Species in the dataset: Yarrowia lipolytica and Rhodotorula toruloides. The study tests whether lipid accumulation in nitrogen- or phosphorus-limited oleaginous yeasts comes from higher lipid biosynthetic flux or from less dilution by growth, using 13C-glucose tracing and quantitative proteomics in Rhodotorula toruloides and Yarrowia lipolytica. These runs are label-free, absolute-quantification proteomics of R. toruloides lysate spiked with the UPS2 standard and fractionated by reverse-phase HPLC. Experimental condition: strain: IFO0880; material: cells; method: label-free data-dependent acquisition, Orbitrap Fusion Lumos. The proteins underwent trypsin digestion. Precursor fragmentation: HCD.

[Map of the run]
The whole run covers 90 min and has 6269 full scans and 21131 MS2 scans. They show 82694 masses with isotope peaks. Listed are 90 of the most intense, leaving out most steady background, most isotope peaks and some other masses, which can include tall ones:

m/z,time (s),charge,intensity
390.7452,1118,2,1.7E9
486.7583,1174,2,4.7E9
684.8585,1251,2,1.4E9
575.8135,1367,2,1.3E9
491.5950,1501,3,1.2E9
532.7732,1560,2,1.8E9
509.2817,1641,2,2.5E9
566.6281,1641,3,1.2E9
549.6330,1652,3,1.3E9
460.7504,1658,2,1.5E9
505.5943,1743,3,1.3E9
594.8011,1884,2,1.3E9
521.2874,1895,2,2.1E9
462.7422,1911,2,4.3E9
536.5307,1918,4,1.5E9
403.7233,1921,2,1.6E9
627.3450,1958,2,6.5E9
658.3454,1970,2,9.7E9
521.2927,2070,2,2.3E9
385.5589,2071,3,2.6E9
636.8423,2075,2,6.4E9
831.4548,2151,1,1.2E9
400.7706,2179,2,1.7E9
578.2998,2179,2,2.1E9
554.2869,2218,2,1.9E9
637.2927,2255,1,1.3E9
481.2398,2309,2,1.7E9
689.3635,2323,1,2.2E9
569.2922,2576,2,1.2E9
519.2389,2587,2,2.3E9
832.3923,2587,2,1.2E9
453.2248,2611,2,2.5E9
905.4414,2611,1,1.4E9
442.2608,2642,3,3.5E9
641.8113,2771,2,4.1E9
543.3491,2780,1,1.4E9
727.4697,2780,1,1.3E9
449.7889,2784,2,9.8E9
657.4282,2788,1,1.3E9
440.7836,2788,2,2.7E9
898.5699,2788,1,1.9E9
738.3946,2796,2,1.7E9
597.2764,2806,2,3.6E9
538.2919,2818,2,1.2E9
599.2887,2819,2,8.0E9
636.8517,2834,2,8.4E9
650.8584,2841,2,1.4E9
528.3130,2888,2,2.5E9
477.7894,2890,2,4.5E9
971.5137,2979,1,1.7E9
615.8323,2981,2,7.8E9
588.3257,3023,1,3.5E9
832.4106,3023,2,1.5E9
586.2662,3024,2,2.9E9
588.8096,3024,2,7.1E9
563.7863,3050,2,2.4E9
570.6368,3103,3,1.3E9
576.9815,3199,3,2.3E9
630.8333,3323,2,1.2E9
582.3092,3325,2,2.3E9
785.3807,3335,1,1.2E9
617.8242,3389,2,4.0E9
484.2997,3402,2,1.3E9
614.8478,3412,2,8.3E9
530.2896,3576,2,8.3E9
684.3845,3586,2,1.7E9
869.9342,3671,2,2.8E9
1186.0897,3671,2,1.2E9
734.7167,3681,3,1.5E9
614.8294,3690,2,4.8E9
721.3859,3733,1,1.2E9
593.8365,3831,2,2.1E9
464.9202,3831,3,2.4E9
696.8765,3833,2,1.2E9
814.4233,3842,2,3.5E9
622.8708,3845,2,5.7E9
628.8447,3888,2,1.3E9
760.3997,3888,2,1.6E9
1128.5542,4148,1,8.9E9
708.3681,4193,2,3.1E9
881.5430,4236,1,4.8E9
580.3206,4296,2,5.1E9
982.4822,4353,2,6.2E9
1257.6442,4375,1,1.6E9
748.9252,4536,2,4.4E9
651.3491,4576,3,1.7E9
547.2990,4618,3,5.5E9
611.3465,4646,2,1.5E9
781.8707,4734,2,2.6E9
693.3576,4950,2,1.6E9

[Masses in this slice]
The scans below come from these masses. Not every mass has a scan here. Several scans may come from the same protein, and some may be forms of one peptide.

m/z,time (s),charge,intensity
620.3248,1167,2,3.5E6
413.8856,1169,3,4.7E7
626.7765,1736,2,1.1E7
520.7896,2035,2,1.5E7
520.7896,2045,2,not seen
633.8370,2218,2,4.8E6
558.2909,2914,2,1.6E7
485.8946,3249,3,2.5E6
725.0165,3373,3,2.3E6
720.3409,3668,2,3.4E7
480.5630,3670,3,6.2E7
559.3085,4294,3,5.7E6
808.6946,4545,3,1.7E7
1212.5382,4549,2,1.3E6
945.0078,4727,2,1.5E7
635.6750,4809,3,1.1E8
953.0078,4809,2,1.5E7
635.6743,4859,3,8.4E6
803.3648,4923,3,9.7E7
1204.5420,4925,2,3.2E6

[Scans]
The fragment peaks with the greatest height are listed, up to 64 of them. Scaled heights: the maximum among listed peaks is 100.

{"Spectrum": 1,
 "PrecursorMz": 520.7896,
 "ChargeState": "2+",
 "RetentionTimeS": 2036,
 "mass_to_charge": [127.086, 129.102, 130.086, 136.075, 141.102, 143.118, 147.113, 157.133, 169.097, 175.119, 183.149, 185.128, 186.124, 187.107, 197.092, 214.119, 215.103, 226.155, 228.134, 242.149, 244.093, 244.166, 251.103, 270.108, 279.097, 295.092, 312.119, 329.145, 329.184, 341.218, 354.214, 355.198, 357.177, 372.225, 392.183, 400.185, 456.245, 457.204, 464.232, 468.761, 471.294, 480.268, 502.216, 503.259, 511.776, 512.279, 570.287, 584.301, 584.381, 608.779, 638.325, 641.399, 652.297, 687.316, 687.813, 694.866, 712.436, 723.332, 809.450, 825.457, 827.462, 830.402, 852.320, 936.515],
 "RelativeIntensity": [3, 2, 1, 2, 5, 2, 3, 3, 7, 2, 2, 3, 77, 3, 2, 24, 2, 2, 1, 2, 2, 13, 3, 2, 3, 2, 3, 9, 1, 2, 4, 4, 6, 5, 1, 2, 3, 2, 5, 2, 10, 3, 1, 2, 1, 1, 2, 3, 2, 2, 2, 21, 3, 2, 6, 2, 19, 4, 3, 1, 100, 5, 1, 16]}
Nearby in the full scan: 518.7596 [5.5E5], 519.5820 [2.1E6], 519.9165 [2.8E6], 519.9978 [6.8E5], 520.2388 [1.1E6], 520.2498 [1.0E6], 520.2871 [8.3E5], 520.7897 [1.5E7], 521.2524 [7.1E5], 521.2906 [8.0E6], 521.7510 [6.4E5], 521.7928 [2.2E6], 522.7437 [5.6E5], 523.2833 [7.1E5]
Fragment ions: y8 (827.462), a2 (186.124), b2 (214.119), y6 (641.399), y7 (712.436), y2 (244.166), y4 (471.294), b3 (329.145), DAGI internal (357.177), y3 (372.225), y3-NH3 (355.198), y3-H2O (354.214), y1 (147.113), b3-NH3 (312.119), VD-CO internal (187.107), y8-H2O (809.450), y5 (584.381), IVQ internal (341.218), VD internal (215.103), y1-H2O (129.102), b4 (400.185), y2-H2O (226.155), DAG internal (244.093), AGI internal (242.149), b6 (570.287), b2-NH3 (197.092), b5 (457.204), y1-NH3 (130.086), VQ internal (228.134), prec-NH3 2+ (512.279)
Possible peptides:
- NVDAGIVQPK 0.99
Source protein: BY PROTMAP: gi|472584037|gb|EMS21653.1| L-arabinokinase [Rhodosporidium toruloides NP11] gi|647400321|emb|CDR45695.1| RHTO0S11e03422g1_1 [Rhodosporidium toruloides] (FGENESH: predicted gene_3.128, A0A0K3CF54)

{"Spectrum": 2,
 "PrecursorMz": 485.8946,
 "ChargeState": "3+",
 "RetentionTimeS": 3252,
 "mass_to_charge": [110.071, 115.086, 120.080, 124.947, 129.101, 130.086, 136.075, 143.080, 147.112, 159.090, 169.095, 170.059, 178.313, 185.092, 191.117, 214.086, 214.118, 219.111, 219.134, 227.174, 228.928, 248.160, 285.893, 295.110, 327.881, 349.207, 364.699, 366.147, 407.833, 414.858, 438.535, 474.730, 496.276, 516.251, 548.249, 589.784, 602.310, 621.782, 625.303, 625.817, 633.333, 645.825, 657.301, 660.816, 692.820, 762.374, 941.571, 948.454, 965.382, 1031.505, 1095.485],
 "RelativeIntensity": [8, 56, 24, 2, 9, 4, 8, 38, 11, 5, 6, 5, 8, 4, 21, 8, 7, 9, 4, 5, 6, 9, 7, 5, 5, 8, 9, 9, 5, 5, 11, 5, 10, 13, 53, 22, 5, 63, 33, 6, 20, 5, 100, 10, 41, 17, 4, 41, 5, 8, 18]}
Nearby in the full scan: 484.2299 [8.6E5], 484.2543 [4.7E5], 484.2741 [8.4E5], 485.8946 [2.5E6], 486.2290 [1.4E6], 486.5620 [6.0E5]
Fragment ions: y10 2+ (657.301), y9 2+ (621.782), a2 (115.086), y8 2+ (548.249), y11 2+ (692.820), y7 (948.454), b2 (143.080), y10-CH4SO 2+ (625.303), imm(F) (120.080), y9-CH4SO 2+ (589.784), AF-CO internal (191.117), y5 (633.333), y8 (1095.485), y6 (762.374), y8-CH4SO 2+ (516.251), y10 3+ (438.535), y1 (147.112), y4 (496.276), y11-CH4SO 2+ (660.816), y1-H2O (129.101), y2 (248.160), AFM[Oxidation] internal (366.147), AF internal (219.111), y3 (349.207), imm(H) (110.071), b3 (214.118), y7 2+ (474.730), y9 3+ (414.858), imm(W) (159.090), FM[Oxidation] internal (295.110), y1-NH3 (130.086)
Possible peptides:
- AAAFM[Oxidation]WEHFTTK 0.99
Source protein: Ca3427-like PBP 2 domain-containing protein (AAT19DRAFT_11243, A0A2S9ZXM1)

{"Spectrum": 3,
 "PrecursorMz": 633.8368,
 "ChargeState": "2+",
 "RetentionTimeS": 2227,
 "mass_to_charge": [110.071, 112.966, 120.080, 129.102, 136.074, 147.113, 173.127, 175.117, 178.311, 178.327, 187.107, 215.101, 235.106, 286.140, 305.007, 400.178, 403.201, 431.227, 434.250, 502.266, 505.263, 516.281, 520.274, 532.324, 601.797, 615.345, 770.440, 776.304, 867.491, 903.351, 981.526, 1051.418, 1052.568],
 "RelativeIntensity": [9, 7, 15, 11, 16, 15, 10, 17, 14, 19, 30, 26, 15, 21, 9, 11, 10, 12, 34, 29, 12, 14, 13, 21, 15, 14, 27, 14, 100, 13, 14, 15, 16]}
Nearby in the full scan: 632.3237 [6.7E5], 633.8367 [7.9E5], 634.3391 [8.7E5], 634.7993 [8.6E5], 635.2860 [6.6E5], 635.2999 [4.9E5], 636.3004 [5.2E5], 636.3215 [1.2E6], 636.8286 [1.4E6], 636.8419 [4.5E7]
Fragment ions: y9 (867.491), y9 2+ (434.250), a2 (187.107), y8 (770.440), b2 (215.101), b3 (286.140), y11 (1052.568), y1 (147.113), y10 (981.526), b4 (400.178), y1-H2O (129.102)
Possible peptides:
- DVANPGPSTAPLK 0.90
Source protein: BY PROTMAP: gi|472584037|gb|EMS21653.1| L-arabinokinase [Rhodosporidium toruloides NP11] gi|647400321|emb|CDR45695.1| RHTO0S11e03422g1_1 [Rhodosporidium toruloides] (FGENESH: predicted gene_3.128, A0A0K3CF54)

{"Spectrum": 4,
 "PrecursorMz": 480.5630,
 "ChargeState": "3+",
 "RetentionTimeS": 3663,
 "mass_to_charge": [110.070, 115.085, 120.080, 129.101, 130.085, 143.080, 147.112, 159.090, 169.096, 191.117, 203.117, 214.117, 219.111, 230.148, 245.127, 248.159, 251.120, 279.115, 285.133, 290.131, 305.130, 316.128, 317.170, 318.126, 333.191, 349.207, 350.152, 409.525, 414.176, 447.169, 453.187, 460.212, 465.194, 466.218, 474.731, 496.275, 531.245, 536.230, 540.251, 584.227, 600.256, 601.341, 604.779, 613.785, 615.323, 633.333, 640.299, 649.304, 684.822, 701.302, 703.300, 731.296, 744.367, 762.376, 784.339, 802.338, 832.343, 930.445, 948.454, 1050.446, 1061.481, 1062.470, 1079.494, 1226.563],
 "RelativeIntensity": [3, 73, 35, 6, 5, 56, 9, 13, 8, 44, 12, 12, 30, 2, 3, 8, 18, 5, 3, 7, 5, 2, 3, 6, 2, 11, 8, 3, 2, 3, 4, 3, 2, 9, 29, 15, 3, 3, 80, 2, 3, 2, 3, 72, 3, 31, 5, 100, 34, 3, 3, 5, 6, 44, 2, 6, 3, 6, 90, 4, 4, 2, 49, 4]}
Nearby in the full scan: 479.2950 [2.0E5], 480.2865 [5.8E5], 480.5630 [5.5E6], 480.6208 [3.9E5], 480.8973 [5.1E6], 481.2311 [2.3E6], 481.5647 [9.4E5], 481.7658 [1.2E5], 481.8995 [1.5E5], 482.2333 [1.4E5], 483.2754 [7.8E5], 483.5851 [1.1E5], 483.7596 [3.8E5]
Relative to scan 2, this peptide measures about 15.99 Da lighter. The peaks in common include that scan's y1, y2, y3, y4, y5, y6, y7 and y7 2+. Moved by the same mass, divided by the ion's charge: that scan's y8 to 1079.494, y8 2+ to 540.251, y9 2+ to 613.785, y9 3+ to 409.525, y10 2+ to 649.304.
Fragment ions: y10 2+ (649.304), y7 (948.454), y8 2+ (540.251), a2 (115.085), y9 2+ (613.785), b2 (143.080), y8 (1079.494), y6 (762.376), AF-CO internal (191.117), imm(F) (120.080), y11 2+ (684.822), y5 (633.333), AF internal (219.111), y7 2+ (474.731), FM-CO internal (251.120), y4 (496.275), imm(W) (159.090), b3 (214.117), y3 (349.207), y7-NH3 2+ (466.218), y1 (147.112), y2 (248.159), AFM internal (350.152), MW-CO internal (290.131), y6-H2O (744.367), MW internal (318.126), y1-H2O (129.101), y7-H2O (930.445), FM internal (279.115), y10-H2O 2+ (640.299), y1-NH3 (130.085), y9 (1226.563), WEH internal (453.187), y8-H2O (1061.481), y8-H2O 2+ (531.245), y5-H2O (615.323), WEHF internal (600.256), y9-H2O 2+ (604.779), HF internal (285.133), y9 3+ (409.525), y5 2+ (317.170), imm(H) (110.070), MWE internal (447.169), AFMW internal (536.230), EHF internal (414.176), y2-H2O (230.148), WE internal (316.128), FMW internal (465.194), y8-NH3 (1062.470), MWEH internal (584.227)
Possible peptides:
- AAAFMWEHFTTK 0.99
Source protein: Ca3427-like PBP 2 domain-containing protein (AAT19DRAFT_11243, A0A2S9ZXM1)

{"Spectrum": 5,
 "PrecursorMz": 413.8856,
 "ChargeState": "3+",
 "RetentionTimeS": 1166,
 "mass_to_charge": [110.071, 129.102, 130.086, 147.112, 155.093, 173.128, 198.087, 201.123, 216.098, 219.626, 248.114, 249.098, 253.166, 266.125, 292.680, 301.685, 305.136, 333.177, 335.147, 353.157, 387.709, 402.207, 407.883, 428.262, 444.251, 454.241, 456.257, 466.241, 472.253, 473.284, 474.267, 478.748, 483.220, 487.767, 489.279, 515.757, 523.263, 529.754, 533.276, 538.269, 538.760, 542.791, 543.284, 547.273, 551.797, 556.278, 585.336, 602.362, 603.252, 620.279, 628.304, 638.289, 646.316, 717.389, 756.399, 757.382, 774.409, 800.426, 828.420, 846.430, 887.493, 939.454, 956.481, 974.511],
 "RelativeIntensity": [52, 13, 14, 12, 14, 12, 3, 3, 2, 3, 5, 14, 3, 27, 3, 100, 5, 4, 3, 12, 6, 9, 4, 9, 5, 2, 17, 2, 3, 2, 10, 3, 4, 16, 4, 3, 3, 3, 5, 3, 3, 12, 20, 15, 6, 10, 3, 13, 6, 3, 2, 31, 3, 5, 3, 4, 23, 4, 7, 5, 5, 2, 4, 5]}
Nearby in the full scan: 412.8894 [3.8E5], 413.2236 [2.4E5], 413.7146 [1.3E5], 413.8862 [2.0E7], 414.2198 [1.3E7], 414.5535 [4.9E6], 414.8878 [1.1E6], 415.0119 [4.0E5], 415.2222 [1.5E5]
Fragment ions: y5 2+ (301.685), imm(H) (110.071), b6 (638.289), b2 (266.125), y7 (774.409), y10-NH3 2+ (543.284), LRGE internal (456.257), y9 2+ (487.767), b10 2+ (547.273), b2-NH3 (249.098), y1-NH3 (130.086), y1-H2O (129.102), y5 (602.362), y10-H2O 2+ (542.791), b3 (353.157), SL-CO internal (173.128), y1 (147.112), y10 2+ (551.797), y7 2+ (387.709), y8 (887.493), y6 (717.389), y8 2+ (444.251), b2-H2O (248.114), y4 (489.279), prec-H2O 3+ (407.883), y3 (333.177), y7-NH3 (757.382), b3-H2O (335.147), y7-H2O (756.399), y5-NH3 (585.336), y5-H2O 2+ (292.680), b6-H2O (620.279), b10-H2O 2+ (538.269), b5 (523.263), SL internal (201.123), QS-H2O internal (198.087), y4-NH3 (472.253), b10-NH3 2+ (538.760), QS internal (216.098), b8 2+ (454.241), b4 (466.241)
Possible peptides:
- HQSLGDLRGEK 0.99
Source protein: Ca3427-like PBP 2 domain-containing protein (AAT19DRAFT_11243, A0A2S9ZXM1)

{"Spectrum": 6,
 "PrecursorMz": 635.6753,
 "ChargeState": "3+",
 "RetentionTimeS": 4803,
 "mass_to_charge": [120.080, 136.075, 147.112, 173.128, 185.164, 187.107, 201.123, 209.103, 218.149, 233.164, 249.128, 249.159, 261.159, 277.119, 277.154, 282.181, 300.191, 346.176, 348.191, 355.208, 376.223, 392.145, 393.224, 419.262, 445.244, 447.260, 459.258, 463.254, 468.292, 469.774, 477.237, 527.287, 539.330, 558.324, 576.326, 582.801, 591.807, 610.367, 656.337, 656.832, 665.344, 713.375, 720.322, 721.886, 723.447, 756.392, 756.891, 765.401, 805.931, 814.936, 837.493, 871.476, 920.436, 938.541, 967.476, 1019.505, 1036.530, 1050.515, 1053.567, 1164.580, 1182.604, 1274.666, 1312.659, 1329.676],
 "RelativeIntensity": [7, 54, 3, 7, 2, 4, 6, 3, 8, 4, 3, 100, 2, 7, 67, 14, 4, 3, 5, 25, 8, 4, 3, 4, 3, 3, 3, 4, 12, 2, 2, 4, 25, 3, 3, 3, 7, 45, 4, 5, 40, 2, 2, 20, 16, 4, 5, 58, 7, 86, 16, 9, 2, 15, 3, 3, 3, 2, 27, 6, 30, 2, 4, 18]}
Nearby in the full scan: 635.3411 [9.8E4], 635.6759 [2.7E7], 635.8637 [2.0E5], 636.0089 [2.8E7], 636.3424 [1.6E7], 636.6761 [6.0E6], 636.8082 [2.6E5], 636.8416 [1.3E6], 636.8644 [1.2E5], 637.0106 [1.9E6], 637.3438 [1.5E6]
Fragment ions: a2 (249.159), y15 2+ (814.936), b2 (277.154), y14 2+ (765.401), imm(Y) (136.075), y6 (610.367), y12 2+ (665.344), y11 (1182.604), y10 (1053.567), y3 (355.208), y5 (539.330), y13 2+ (721.886), y12 (1329.676), y8 (837.493), y7 (723.447), y9 (938.541), LVS-H2O internal (282.181), y4 (468.292), y16 2+ (871.476), y2 (218.149), b3 (376.223), y15-H2O 2+ (805.931), imm(F) (120.080), FE internal (277.119), y11 2+ (591.807), y2-NH3 (201.123), y12-NH3 2+ (656.832), y14-NH3 2+ (756.891), SLF internal (348.191), FED internal (392.145), y14-H2O 2+ (756.392), y10 2+ (527.287), VS internal (187.107), LVS internal (300.191), b4 (463.254), y12-H2O 2+ (656.337), y12-NH3 (1312.659), LF-CO internal (233.164), y11-H2O 2+ (582.801), AAIH internal (393.224), b5-H2O (558.324), b4-H2O (445.244), b8 (967.476), VSLF internal (447.260), HA internal (209.103), y1 (147.112), b9-H2O (1050.515), LF internal (261.159), y9 2+ (469.774), y13-NH3 2+ (713.375), SLFE internal (477.237)
Possible peptides:
- YLVSLFEDTNLAAIHAK 0.99
Source protein: Histone-fold-containing protein (AAT19DRAFT_8629, A0A2T0AHS0)

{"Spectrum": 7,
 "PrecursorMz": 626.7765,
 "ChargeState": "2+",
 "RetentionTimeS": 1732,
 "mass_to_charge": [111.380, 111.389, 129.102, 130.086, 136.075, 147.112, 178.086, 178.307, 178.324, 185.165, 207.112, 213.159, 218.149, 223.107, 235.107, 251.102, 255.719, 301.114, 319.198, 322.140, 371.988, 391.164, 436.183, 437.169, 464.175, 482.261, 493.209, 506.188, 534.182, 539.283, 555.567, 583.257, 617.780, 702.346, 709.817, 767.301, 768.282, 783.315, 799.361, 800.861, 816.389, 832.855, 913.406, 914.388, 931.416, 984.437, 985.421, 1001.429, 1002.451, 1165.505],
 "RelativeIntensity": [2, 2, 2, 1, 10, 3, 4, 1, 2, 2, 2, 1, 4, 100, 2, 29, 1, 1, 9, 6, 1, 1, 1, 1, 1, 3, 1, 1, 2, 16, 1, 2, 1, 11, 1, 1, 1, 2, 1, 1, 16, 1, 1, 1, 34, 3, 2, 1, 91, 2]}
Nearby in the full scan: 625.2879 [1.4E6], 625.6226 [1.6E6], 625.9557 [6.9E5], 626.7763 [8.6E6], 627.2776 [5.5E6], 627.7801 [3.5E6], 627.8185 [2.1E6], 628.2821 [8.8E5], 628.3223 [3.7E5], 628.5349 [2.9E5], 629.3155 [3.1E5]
Fragment ions: a2 (223.107), y9 (1002.451), y8 (931.416), b2 (251.102), y5 (539.283), y7 (816.389), y6 (702.346), imm(Y) (136.075), y3 (319.198), b3 (322.140), y2 (218.149), y9-H2O (984.437), y1 (147.112), y4 (482.261), b5-NH3 (534.182), YA-CO internal (207.112), YA internal (235.107), y10 2+ (583.257), y9-NH3 (985.421), y1-H2O (129.102), AN[Deamidated]N internal (301.114), b4 (437.169), y8-NH3 (914.388), y1-NH3 (130.086), y7-NH3 (799.361), y8-H2O (913.406), YAN[Deamidated]N internal (464.175)
Possible peptides:
- SYAN[Deamidated]NYGYTAK 0.98
Source protein: NADH dehydrogenase [ubiquinone] iron-sulfur protein 4, mitochondrial (FGENESH: predicted gene_11.279, A0A0K3CML2)

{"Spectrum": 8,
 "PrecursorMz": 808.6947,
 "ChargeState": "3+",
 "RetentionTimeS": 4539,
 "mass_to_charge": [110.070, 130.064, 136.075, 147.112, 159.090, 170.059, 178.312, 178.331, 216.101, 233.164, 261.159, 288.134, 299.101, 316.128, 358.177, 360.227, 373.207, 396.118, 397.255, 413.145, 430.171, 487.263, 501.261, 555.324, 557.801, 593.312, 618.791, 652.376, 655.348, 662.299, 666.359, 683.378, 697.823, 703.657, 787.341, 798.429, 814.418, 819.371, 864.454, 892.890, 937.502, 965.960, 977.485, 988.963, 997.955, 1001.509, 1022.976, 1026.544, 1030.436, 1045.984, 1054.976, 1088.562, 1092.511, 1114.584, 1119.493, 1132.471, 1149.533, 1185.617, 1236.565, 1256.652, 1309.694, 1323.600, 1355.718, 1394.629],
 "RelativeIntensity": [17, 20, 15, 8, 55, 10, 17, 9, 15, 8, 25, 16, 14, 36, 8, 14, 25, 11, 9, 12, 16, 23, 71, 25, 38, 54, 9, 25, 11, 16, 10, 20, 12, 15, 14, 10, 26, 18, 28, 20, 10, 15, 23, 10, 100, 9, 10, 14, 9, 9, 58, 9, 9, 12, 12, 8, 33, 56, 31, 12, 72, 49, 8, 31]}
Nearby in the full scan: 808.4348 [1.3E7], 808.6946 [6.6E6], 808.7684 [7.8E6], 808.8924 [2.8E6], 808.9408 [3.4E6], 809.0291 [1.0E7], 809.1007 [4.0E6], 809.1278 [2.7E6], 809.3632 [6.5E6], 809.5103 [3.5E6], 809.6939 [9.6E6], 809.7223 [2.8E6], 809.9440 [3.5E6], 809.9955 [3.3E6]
Fragment ions: y18 2+ (997.955), y19 2+ (1054.976), imm(W) (159.090), y12 (1323.600), b2 (316.128), y10 (1149.533), y13 (1394.629), y11 (1236.565), y7 (814.418), y5 (555.324), y8 (977.485), y16 2+ (892.890), y6 (683.378), y15 2+ (819.371), imm(H) (110.070), y12 2+ (662.299), a2 (288.134), b3 (430.171), y18-CH4SO 2+ (965.960), imm(Y) (136.075), y19 3+ (703.657), b6 (787.341), y13 2+ (697.823), y20 2+ (1119.493), b3-NH3 (413.145), y6-NH3 (666.359), y19-CH4SO 2+ (1022.976), y3 (397.255), b8 (1030.436), y9 (1092.511), y19-H2O 2+ (1045.984), y11 2+ (618.791), y1 (147.112), PLM[Oxidation] internal (358.177)
Possible peptides:
- WENPLM[Oxidation]GWASSGDYMQGTHLK 0.99
Source protein: NADH dehydrogenase [ubiquinone] iron-sulfur protein 4, mitochondrial (FGENESH: predicted gene_11.279, A0A0K3CML2)

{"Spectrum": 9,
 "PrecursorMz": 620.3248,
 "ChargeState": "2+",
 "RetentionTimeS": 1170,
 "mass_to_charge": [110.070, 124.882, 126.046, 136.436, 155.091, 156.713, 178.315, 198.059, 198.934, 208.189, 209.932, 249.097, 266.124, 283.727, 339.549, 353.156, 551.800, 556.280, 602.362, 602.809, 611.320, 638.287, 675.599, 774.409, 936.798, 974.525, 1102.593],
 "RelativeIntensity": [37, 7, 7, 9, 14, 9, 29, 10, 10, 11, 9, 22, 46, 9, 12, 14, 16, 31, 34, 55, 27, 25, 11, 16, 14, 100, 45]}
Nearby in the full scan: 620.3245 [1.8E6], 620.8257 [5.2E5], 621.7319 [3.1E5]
The same neutral mass as scan 5, in a different charge state and at about the same time. Shared peaks include that scan's b2, b3, b6, y5, y7 and y10 2+.
Fragment ions: y9 (974.525), b2 (266.124), y10 (1102.593), imm(H) (110.070), y5 (602.362), prec-H2O 2+ (611.320), b6 (638.287), b2-NH3 (249.097), y10 2+ (551.800), y7 (774.409), b3 (353.156)
Possible peptides:
- HQSLGDLRGEK 0.99
Source protein: Ca3427-like PBP 2 domain-containing protein (AAT19DRAFT_11243, A0A2S9ZXM1)

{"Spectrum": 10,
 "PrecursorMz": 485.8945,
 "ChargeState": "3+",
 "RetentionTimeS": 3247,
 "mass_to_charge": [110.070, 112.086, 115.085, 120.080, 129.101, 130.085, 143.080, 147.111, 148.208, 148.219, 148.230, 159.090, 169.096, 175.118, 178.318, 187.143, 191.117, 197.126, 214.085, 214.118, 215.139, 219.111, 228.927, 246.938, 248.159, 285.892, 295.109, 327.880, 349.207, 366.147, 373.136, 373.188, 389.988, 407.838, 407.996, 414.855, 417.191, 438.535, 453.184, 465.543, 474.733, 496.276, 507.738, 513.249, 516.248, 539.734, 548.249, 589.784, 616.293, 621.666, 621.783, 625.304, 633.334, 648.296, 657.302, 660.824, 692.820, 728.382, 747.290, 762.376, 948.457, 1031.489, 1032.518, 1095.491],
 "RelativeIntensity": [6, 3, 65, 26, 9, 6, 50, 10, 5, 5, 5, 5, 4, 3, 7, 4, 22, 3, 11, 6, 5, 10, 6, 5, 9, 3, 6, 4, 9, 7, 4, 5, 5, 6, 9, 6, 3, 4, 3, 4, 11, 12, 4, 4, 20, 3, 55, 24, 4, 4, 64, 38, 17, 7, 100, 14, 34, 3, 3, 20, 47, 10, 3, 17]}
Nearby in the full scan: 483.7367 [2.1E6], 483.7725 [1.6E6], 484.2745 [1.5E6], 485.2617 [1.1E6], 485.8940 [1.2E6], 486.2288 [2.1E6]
The same precursor as scan 2 and at about the same time. The peaks in common include that scan's y7 2+, y8, y8 2+, y9 2+, y9 3+, y10 2+, y10 3+ and y11 2+.
Fragment ions: y10 2+ (657.302), a2 (115.085), y9 2+ (621.783), y8 2+ (548.249), b2 (143.080), y7 (948.457), y10-CH4SO 2+ (625.304), y11 2+ (692.820), imm(F) (120.080), y9-CH4SO 2+ (589.784), AF-CO internal (191.117), y8-CH4SO 2+ (516.248), y6 (762.376), y8 (1095.491), y5 (633.334), y11-CH4SO 2+ (660.824), y4 (496.276), y7 2+ (474.733), y1 (147.111), y8-CH4SO (1031.489), AF internal (219.111), y1-H2O (129.101), y3 (349.207), y2 (248.159), y10-H2O 2+ (648.296), AFM[Oxidation] internal (366.147), b3 (214.118), y1-NH3 (130.085), y9 3+ (414.855), imm(H) (110.070), FM[Oxidation] internal (295.109), imm(W) (159.090), y10 3+ (438.535), y8-NH3 2+ (539.734), WEH internal (453.184)
Possible peptides:
- AAAFM[Oxidation]WEHFTTK 0.99
Source protein: Ca3427-like PBP 2 domain-containing protein (AAT19DRAFT_11243, A0A2S9ZXM1)

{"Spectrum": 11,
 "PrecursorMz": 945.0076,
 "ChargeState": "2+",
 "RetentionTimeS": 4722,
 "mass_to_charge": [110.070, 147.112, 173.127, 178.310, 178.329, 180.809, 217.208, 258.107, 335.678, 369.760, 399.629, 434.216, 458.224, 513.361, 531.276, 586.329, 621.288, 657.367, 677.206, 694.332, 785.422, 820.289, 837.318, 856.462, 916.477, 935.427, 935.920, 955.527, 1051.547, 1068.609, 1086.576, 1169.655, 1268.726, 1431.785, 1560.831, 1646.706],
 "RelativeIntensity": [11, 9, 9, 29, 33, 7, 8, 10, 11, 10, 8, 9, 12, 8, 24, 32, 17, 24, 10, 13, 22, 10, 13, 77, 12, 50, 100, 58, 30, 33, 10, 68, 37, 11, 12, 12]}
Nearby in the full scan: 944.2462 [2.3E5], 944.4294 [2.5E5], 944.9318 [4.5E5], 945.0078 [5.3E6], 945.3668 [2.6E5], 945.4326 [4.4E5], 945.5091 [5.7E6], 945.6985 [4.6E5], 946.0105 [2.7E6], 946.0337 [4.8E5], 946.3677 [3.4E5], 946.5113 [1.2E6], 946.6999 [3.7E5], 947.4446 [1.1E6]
Fragment ions: y9 (856.462), y12 (1169.655), y10 (955.527), y13 (1268.726), y11 (1068.609), y6 (586.329), y7 (657.367), y8 (785.422), b5 (621.288), b4 (458.224), y15 (1560.831), b8-H2O (916.477), y14 (1431.785), QE internal (258.107), b10-H2O (1086.576), a2 (173.127)
Possible peptides:
- SLQEYVTLVAQAPSGGLR 0.99
Source protein: Protein farnesyltransferase subunit beta (AAT19DRAFT_14488, A0A2T0A7Z9)

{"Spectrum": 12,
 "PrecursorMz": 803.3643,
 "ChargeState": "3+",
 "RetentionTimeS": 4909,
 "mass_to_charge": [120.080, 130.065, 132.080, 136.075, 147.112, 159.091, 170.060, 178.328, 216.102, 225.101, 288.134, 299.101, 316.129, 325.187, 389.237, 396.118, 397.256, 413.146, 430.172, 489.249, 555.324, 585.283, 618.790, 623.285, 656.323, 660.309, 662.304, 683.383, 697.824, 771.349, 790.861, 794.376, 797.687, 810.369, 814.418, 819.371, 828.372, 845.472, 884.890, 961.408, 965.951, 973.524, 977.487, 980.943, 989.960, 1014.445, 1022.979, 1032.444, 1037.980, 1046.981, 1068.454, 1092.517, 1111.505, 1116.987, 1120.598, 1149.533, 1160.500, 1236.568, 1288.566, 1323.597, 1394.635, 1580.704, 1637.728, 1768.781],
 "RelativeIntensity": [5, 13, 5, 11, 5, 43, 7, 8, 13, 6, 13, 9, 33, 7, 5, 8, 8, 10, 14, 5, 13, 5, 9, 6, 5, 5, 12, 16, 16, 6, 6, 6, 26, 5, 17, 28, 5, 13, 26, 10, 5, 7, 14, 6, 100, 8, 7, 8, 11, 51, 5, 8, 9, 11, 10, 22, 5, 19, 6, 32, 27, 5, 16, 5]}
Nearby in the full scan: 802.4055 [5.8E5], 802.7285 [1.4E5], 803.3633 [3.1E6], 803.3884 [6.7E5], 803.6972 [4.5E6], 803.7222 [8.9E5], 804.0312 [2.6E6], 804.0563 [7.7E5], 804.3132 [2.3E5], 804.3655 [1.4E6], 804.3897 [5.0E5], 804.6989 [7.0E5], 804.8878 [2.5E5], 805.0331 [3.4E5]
Against scan 8, this peptide measures about 15.99 Da lighter. Recurring here: scan 8's y10, y11, y11 2+, y12, y12 2+, y13, y13 2+ and y15 2+. Moved by the same mass, divided by the ion's charge: that scan's b6 to 771.349, b8 to 1014.445, y16 2+ to 884.890, y18 2+ to 989.960, y19 2+ to 1046.981.
Fragment ions: y18 2+ (989.960), y19 2+ (1046.981), imm(W) (159.091), b2 (316.129), y12 (1323.597), y15 2+ (819.371), y13 (1394.635), y16 2+ (884.890), prec-NH3 3+ (797.687), y10 (1149.533), y11 (1236.568), y7 (814.418), y6 (683.383), y13 2+ (697.824), y15 (1637.728), y8 (977.487), b3 (430.172), y5 (555.324), a2 (288.134), y12 2+ (662.304), imm(Y) (136.075), y19-H2O 2+ (1037.980), b3-NH3 (413.146), y11 2+ (618.790), y20 2+ (1111.505), y9 (1092.517), b8 (1014.445), y3 (397.256), NPL internal (325.187), b6 (771.349), y14 2+ (790.861), b5-NH3 (623.285), b9-NH3 (1068.454), y18 3+ (660.309), y16 (1768.781), b7 (828.372), PLMGW internal (585.283), y8 2+ (489.249), PLMGWA internal (656.323), y1 (147.112), y14 (1580.704)
Possible peptides:
- WENPLMGWASSGDYMQGTHLK 0.99
Source protein: NADH dehydrogenase [ubiquinone] iron-sulfur protein 4, mitochondrial (FGENESH: predicted gene_11.279, A0A0K3CML2)

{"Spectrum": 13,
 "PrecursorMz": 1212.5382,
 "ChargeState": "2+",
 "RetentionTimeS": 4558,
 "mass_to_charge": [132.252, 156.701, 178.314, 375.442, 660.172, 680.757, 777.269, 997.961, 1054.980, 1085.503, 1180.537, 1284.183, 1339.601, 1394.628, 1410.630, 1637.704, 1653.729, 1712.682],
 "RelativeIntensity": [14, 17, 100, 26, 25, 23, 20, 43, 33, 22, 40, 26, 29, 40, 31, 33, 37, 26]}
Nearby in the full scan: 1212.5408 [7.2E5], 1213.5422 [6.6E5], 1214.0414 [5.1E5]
Against scan 12, the neutral mass is about 15.99 Da heavier. Shifted by that mass, divided by the ion's charge: scan 12's y12 to 1339.601, y13 to 1410.630, y15 to 1653.729, y18 2+ to 997.961, y19 2+ to 1054.980.
Fragment ions: y18 2+ (997.961), prec-CH4SO 2+ (1180.537), y15 (1653.729), y19 2+ (1054.980), y13 (1410.630), y12 (1339.601), b9 (1085.503)
Possible peptides:
- WENPLMGWASSGDYM[Oxidation]QGTHLK 0.90
Source protein: NADH dehydrogenase [ubiquinone] iron-sulfur protein 4, mitochondrial (FGENESH: predicted gene_11.279, A0A0K3CML2)

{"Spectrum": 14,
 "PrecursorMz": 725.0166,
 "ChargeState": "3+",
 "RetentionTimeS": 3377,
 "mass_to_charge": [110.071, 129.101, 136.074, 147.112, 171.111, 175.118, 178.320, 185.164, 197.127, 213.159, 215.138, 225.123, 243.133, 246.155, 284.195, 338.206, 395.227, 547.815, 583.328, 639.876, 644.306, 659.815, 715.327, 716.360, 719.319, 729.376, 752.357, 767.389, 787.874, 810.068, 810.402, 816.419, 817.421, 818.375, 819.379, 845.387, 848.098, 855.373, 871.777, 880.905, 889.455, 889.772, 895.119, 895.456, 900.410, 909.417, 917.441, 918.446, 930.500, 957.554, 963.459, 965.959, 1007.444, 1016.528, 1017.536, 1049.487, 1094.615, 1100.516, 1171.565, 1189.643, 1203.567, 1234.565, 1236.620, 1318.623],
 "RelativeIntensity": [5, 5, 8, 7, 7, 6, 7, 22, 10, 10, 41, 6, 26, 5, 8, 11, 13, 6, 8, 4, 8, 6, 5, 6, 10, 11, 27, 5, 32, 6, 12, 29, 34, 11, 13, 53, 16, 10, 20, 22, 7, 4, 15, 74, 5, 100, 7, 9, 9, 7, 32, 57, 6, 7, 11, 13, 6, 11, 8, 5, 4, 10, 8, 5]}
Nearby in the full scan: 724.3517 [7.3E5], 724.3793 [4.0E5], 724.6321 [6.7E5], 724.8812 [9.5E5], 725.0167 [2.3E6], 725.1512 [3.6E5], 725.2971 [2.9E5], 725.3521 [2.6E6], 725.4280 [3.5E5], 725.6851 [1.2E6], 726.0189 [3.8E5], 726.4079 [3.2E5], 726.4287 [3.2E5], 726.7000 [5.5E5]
Fragment ions: y18 2+ (909.417), y19 2+ (965.959), y16 2+ (845.387), a2 (215.138), y15 2+ (787.874), y9 (963.459), y14 2+ (752.357), b2 (243.133), y17 2+ (880.905), b4-H2O (395.227), b3-H2O (338.206), y10 (1100.516), y11 (1171.565), y19 3+ (644.306), LLG internal (284.195), LG internal (171.111), y1 (147.112), y12 2+ (659.815), b2-H2O (225.123), y1-H2O (129.101), y12 (1318.623), y18-H2O 2+ (900.410), imm(H) (110.071), y13-NH3 2+ (715.327)
Possible peptides:
- ELLGADAGQFAHPTDSTSLDK 0.99
Source protein: Clathrin light chain (FGENESH: predicted gene_1.90, A0A0K3C3S7)

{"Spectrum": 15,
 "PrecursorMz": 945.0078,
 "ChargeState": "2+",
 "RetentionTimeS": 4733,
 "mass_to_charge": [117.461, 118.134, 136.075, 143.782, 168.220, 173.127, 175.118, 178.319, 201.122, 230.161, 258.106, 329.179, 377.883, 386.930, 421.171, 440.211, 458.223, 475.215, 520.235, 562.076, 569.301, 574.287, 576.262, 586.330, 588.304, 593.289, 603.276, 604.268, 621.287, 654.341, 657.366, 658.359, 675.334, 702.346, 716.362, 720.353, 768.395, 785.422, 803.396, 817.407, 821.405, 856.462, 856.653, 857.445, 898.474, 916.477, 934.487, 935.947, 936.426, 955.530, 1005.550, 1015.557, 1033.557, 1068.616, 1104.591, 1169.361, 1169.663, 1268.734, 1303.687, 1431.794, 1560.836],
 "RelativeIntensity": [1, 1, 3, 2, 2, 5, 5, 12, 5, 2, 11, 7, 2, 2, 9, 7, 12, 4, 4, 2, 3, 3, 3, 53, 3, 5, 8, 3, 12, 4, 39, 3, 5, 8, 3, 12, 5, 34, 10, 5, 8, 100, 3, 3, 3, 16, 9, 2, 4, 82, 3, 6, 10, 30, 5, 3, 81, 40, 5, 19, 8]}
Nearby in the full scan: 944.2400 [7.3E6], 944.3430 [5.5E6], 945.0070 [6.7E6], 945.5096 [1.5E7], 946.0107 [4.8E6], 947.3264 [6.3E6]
Same precursor as scan 11 and at about the same time. Shared peaks include that scan's y8, y9, y10, y11, y12, y13, y14 and y15.
Fragment ions: y9 (856.462), y10 (955.530), y12 (1169.663), y6 (586.330), y13 (1268.734), y7 (657.366), y8 (785.422), y11 (1068.616), y14 (1431.794), b8-H2O (916.477), b4 (458.223), b6 (720.353), b5 (621.287), QE internal (258.106), b9 (1033.557), b7-H2O (803.396), b8 (934.487), QEY internal (421.171), y15 (1560.836), b5-H2O (603.276), b6-H2O (702.346), b7 (821.405), b3 (329.179), b4-H2O (440.211), a5 (593.289), b10 (1104.591), b2 (201.122), y1 (175.118), y8-NH3 (768.395), b12 (1303.687), a2 (173.127), y6-NH3 (569.301), imm(Y) (136.075)
Possible peptides:
- SLQEYVTLVAQAPSGGLR 0.99
Source protein: Protein farnesyltransferase subunit beta (AAT19DRAFT_14488, A0A2T0A7Z9)

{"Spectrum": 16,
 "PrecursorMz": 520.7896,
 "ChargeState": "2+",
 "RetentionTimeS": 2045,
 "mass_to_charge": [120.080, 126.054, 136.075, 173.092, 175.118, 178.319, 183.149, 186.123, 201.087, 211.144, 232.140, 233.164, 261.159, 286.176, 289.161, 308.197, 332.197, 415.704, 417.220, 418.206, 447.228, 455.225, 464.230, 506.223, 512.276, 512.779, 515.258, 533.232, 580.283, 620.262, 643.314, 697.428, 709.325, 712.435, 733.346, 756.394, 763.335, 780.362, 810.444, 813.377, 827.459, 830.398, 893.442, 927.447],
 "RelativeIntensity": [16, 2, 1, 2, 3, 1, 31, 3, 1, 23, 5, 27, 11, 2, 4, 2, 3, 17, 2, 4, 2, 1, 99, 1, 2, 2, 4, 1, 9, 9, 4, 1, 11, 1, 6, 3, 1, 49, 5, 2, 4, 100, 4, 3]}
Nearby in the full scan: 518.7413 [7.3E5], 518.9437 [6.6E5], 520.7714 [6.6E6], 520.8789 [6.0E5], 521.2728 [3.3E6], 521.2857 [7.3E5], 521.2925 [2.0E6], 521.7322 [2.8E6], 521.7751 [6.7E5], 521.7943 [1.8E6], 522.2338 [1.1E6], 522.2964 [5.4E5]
Fragment ions: y8-NH3 (810.444), y8 (827.459), a2 (186.123), prec-NH3 2+ 13C (512.779), prec-NH3 2+ (512.276), y7 (712.435)
Possible peptides:
- NVDAGIVQPK 0.60
- something unlisted 0.40
Source protein: BY PROTMAP: gi|472584037|gb|EMS21653.1| L-arabinokinase [Rhodosporidium toruloides NP11] gi|647400321|emb|CDR45695.1| RHTO0S11e03422g1_1 [Rhodosporidium toruloides] (FGENESH: predicted gene_3.128, A0A0K3CF54), if the peptide is right
Probably co-isolated: FLAEYNQR [z=2] - y1 (175.118), b2 (261.159), b3 (332.197), y3 (417.220), y4 (580.283), y5 (709.325), y6 (780.362), y7 (893.442)

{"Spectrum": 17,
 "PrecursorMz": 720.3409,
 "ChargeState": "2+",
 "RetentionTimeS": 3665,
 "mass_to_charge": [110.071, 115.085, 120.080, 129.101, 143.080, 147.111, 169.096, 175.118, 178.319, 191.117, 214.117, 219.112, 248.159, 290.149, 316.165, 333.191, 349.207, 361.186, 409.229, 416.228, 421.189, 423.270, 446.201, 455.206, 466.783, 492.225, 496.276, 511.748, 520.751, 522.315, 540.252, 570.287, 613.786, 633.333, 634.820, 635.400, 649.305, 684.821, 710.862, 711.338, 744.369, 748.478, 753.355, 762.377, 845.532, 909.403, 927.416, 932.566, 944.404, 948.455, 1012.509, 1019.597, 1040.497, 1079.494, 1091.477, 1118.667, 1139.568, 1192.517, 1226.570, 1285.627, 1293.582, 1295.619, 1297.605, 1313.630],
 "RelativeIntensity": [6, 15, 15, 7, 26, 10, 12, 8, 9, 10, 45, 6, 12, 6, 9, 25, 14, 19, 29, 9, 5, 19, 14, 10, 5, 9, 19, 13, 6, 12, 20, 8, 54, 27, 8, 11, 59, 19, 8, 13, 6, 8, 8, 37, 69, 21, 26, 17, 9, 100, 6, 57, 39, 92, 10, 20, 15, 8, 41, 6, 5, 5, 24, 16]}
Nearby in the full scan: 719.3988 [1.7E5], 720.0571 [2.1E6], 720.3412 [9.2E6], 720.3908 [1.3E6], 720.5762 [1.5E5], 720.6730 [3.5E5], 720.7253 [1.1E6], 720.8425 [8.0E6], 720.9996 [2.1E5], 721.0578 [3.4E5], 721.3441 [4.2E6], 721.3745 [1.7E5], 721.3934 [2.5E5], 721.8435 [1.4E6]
Same neutral mass as scan 4, in a different charge state and at about the same time. The peaks in common include scan 4's y6, y7, y8, y8 2+, y9, y9 2+, y10 2+ and y11 2+.
Fragment ions: y7 (948.455), y8 (1079.494), y10 2+ (649.305), y9 2+ (613.786), b3 (214.117), y9 (1226.570), y6 (762.377), y5 (633.333), b2 (143.080), a4 (333.191), y10 (1297.605), y8 2+ (540.252), b4 (361.186), y11 2+ (684.821), y4 (496.276), imm(F) (120.080), a2 (115.085), y3 (349.207), prec-H2O 2+ (711.338), y2 (248.159), AF-CO internal (191.117), y1 (147.111), b9 (1091.477), b5 (492.225), b8 (944.404), b10 (1192.517), y1-H2O (129.101), AAF internal (290.149), AF internal (219.112), y6-H2O (744.369), imm(H) (110.071), AAFM internal (421.189), b11 (1293.582)
Possible peptides:
- AAAFMWEHFTTK 0.99
Source protein: Ca3427-like PBP 2 domain-containing protein (AAT19DRAFT_11243, A0A2S9ZXM1)

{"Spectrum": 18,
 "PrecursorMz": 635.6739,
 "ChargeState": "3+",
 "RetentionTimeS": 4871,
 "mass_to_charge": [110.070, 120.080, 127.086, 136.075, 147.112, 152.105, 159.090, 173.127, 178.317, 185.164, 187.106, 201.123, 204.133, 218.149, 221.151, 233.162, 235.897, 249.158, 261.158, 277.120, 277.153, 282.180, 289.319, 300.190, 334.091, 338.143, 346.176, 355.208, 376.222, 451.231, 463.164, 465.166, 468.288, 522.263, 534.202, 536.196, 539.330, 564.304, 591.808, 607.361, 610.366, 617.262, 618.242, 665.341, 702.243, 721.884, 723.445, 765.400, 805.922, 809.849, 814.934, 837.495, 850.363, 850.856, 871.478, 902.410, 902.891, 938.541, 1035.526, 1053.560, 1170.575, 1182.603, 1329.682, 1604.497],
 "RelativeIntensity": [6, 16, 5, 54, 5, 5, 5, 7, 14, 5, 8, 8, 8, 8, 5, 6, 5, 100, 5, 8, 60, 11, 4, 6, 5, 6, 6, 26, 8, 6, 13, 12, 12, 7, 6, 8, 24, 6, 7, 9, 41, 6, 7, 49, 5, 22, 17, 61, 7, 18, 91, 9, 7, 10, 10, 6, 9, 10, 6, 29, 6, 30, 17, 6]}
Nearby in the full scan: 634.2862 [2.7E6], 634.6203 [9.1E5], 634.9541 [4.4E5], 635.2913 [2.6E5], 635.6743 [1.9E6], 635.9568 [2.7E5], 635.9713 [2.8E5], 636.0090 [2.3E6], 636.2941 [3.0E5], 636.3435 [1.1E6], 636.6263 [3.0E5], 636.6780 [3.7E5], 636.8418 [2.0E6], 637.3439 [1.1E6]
Same precursor as scan 6. The peaks in common include that scan's y11, y11 2+, y12, y12 2+, y13 2+, y14 2+, y15 2+ and y16 2+.
Fragment ions: a2 (249.158), y15 2+ (814.934), y14 2+ (765.400), b2 (277.153), imm(Y) (136.075), y12 2+ (665.341), y6 (610.366), y11 (1182.603), y10 (1053.560), y3 (355.208), y5 (539.330), y13 2+ (721.884), y12 (1329.682), y7 (723.445), imm(F) (120.080), y4 (468.288), LVS-H2O internal (282.180), y16 2+ (871.478), y9 (938.541), y8 (837.495), y2-NH3 (201.123), FE internal (277.120), b3 (376.222), VS internal (187.106), y2 (218.149), y15-H2O 2+ (805.922), y11 2+ (591.808), LF-CO internal (233.162), LVS internal (300.190), imm(H) (110.070), y1 (147.112), LF internal (261.158)
Possible peptides:
- YLVSLFEDTNLAAIHAK 0.99
Source protein: Histone-fold-containing protein (AAT19DRAFT_8629, A0A2T0AHS0)

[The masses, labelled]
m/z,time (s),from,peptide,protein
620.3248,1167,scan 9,HQSLGDLRGEK,Ca3427-like PBP 2 domain-containing protein (A0A2S9ZXM1)
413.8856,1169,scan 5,HQSLGDLRGEK,Ca3427-like PBP 2 domain-containing protein (A0A2S9ZXM1)
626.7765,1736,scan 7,SYAN[Deamidated]NYGYTAK,"NADH dehydrogenase [ubiquinone] iron-sulfur protein 4, mitochondrial (A0A0K3CML2)"
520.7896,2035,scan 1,NVDAGIVQPK,BY PROTMAP: gi|472584037|gb|EMS21653.1| L-arabinokinase [Rhodosporidium toruloides NP11] gi|647400321|emb|CDR45695.1| RHTO0S11e03422g1_1 [Rhodosporidium toruloides] (A0A0K3CF54)
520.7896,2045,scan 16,NVDAGIVQPK (uncertain),"BY PROTMAP: gi|472584037|gb|EMS21653.1| L-arabinokinase [Rhodosporidium toruloides NP11] gi|647400321|emb|CDR45695.1| RHTO0S11e03422g1_1 [Rhodosporidium toruloides] (A0A0K3CF54), if the peptide is right"
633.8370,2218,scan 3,DVANPGPSTAPLK,BY PROTMAP: gi|472584037|gb|EMS21653.1| L-arabinokinase [Rhodosporidium toruloides NP11] gi|647400321|emb|CDR45695.1| RHTO0S11e03422g1_1 [Rhodosporidium toruloides] (A0A0K3CF54)
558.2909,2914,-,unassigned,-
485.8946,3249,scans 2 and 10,AAAFM[Oxidation]WEHFTTK,Ca3427-like PBP 2 domain-containing protein (A0A2S9ZXM1)
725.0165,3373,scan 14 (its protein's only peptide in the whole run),ELLGADAGQFAHPTDSTSLDK,Clathrin light chain (A0A0K3C3S7) (rests on one peptide)
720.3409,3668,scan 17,AAAFMWEHFTTK,Ca3427-like PBP 2 domain-containing protein (A0A2S9ZXM1)
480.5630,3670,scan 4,AAAFMWEHFTTK,Ca3427-like PBP 2 domain-containing protein (A0A2S9ZXM1)
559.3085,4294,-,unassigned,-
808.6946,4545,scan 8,WENPLM[Oxidation]GWASSGDYMQGTHLK,"NADH dehydrogenase [ubiquinone] iron-sulfur protein 4, mitochondrial (A0A0K3CML2)"
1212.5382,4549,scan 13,WENPLMGWASSGDYM[Oxidation]QGTHLK,"NADH dehydrogenase [ubiquinone] iron-sulfur protein 4, mitochondrial (A0A0K3CML2)"
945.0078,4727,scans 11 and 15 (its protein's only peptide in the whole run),SLQEYVTLVAQAPSGGLR,Protein farnesyltransferase subunit beta (A0A2T0A7Z9) (rests on one peptide)
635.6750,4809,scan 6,YLVSLFEDTNLAAIHAK,Histone-fold-containing protein (A0A2T0AHS0)
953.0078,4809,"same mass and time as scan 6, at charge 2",YLVSLFEDTNLAAIHAK,Histone-fold-containing protein (A0A2T0AHS0)
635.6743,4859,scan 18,YLVSLFEDTNLAAIHAK,Histone-fold-containing protein (A0A2T0AHS0)
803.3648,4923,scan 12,WENPLMGWASSGDYMQGTHLK,"NADH dehydrogenase [ubiquinone] iron-sulfur protein 4, mitochondrial (A0A0K3CML2)"
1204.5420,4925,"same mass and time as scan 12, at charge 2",WENPLMGWASSGDYMQGTHLK,"NADH dehydrogenase [ubiquinone] iron-sulfur protein 4, mitochondrial (A0A0K3CML2)"

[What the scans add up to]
- Scans 1 and 3: 2 peptides of BY PROTMAP: gi|472584037|gb|EMS21653.1| L-arabinokinase [Rhodosporidium toruloides NP11] gi|647400321|emb|CDR45695.1| RHTO0S11e03422g1_1 [Rhodosporidium toruloides] (FGENESH: predicted gene_3.128, A0A0K3CF54). These scans cover residues 58-70 and 79-88 of its 491 residues. Scan 16 may belong here too.
- Scans 2, 4, 5, 9, 10 and 17: 2 peptides of Ca3427-like PBP 2 domain-containing protein (AAT19DRAFT_11243, A0A2S9ZXM1). These scans cover residues 157-167 and 220-231 of its 364 residues.
- Scans 7, 8, 12 and 13: 2 peptides of NADH dehydrogenase [ubiquinone] iron-sulfur protein 4, mitochondrial (FGENESH: predicted gene_11.279, A0A0K3CML2). These scans cover residues 99-119 and 151-161 of its 169 residues.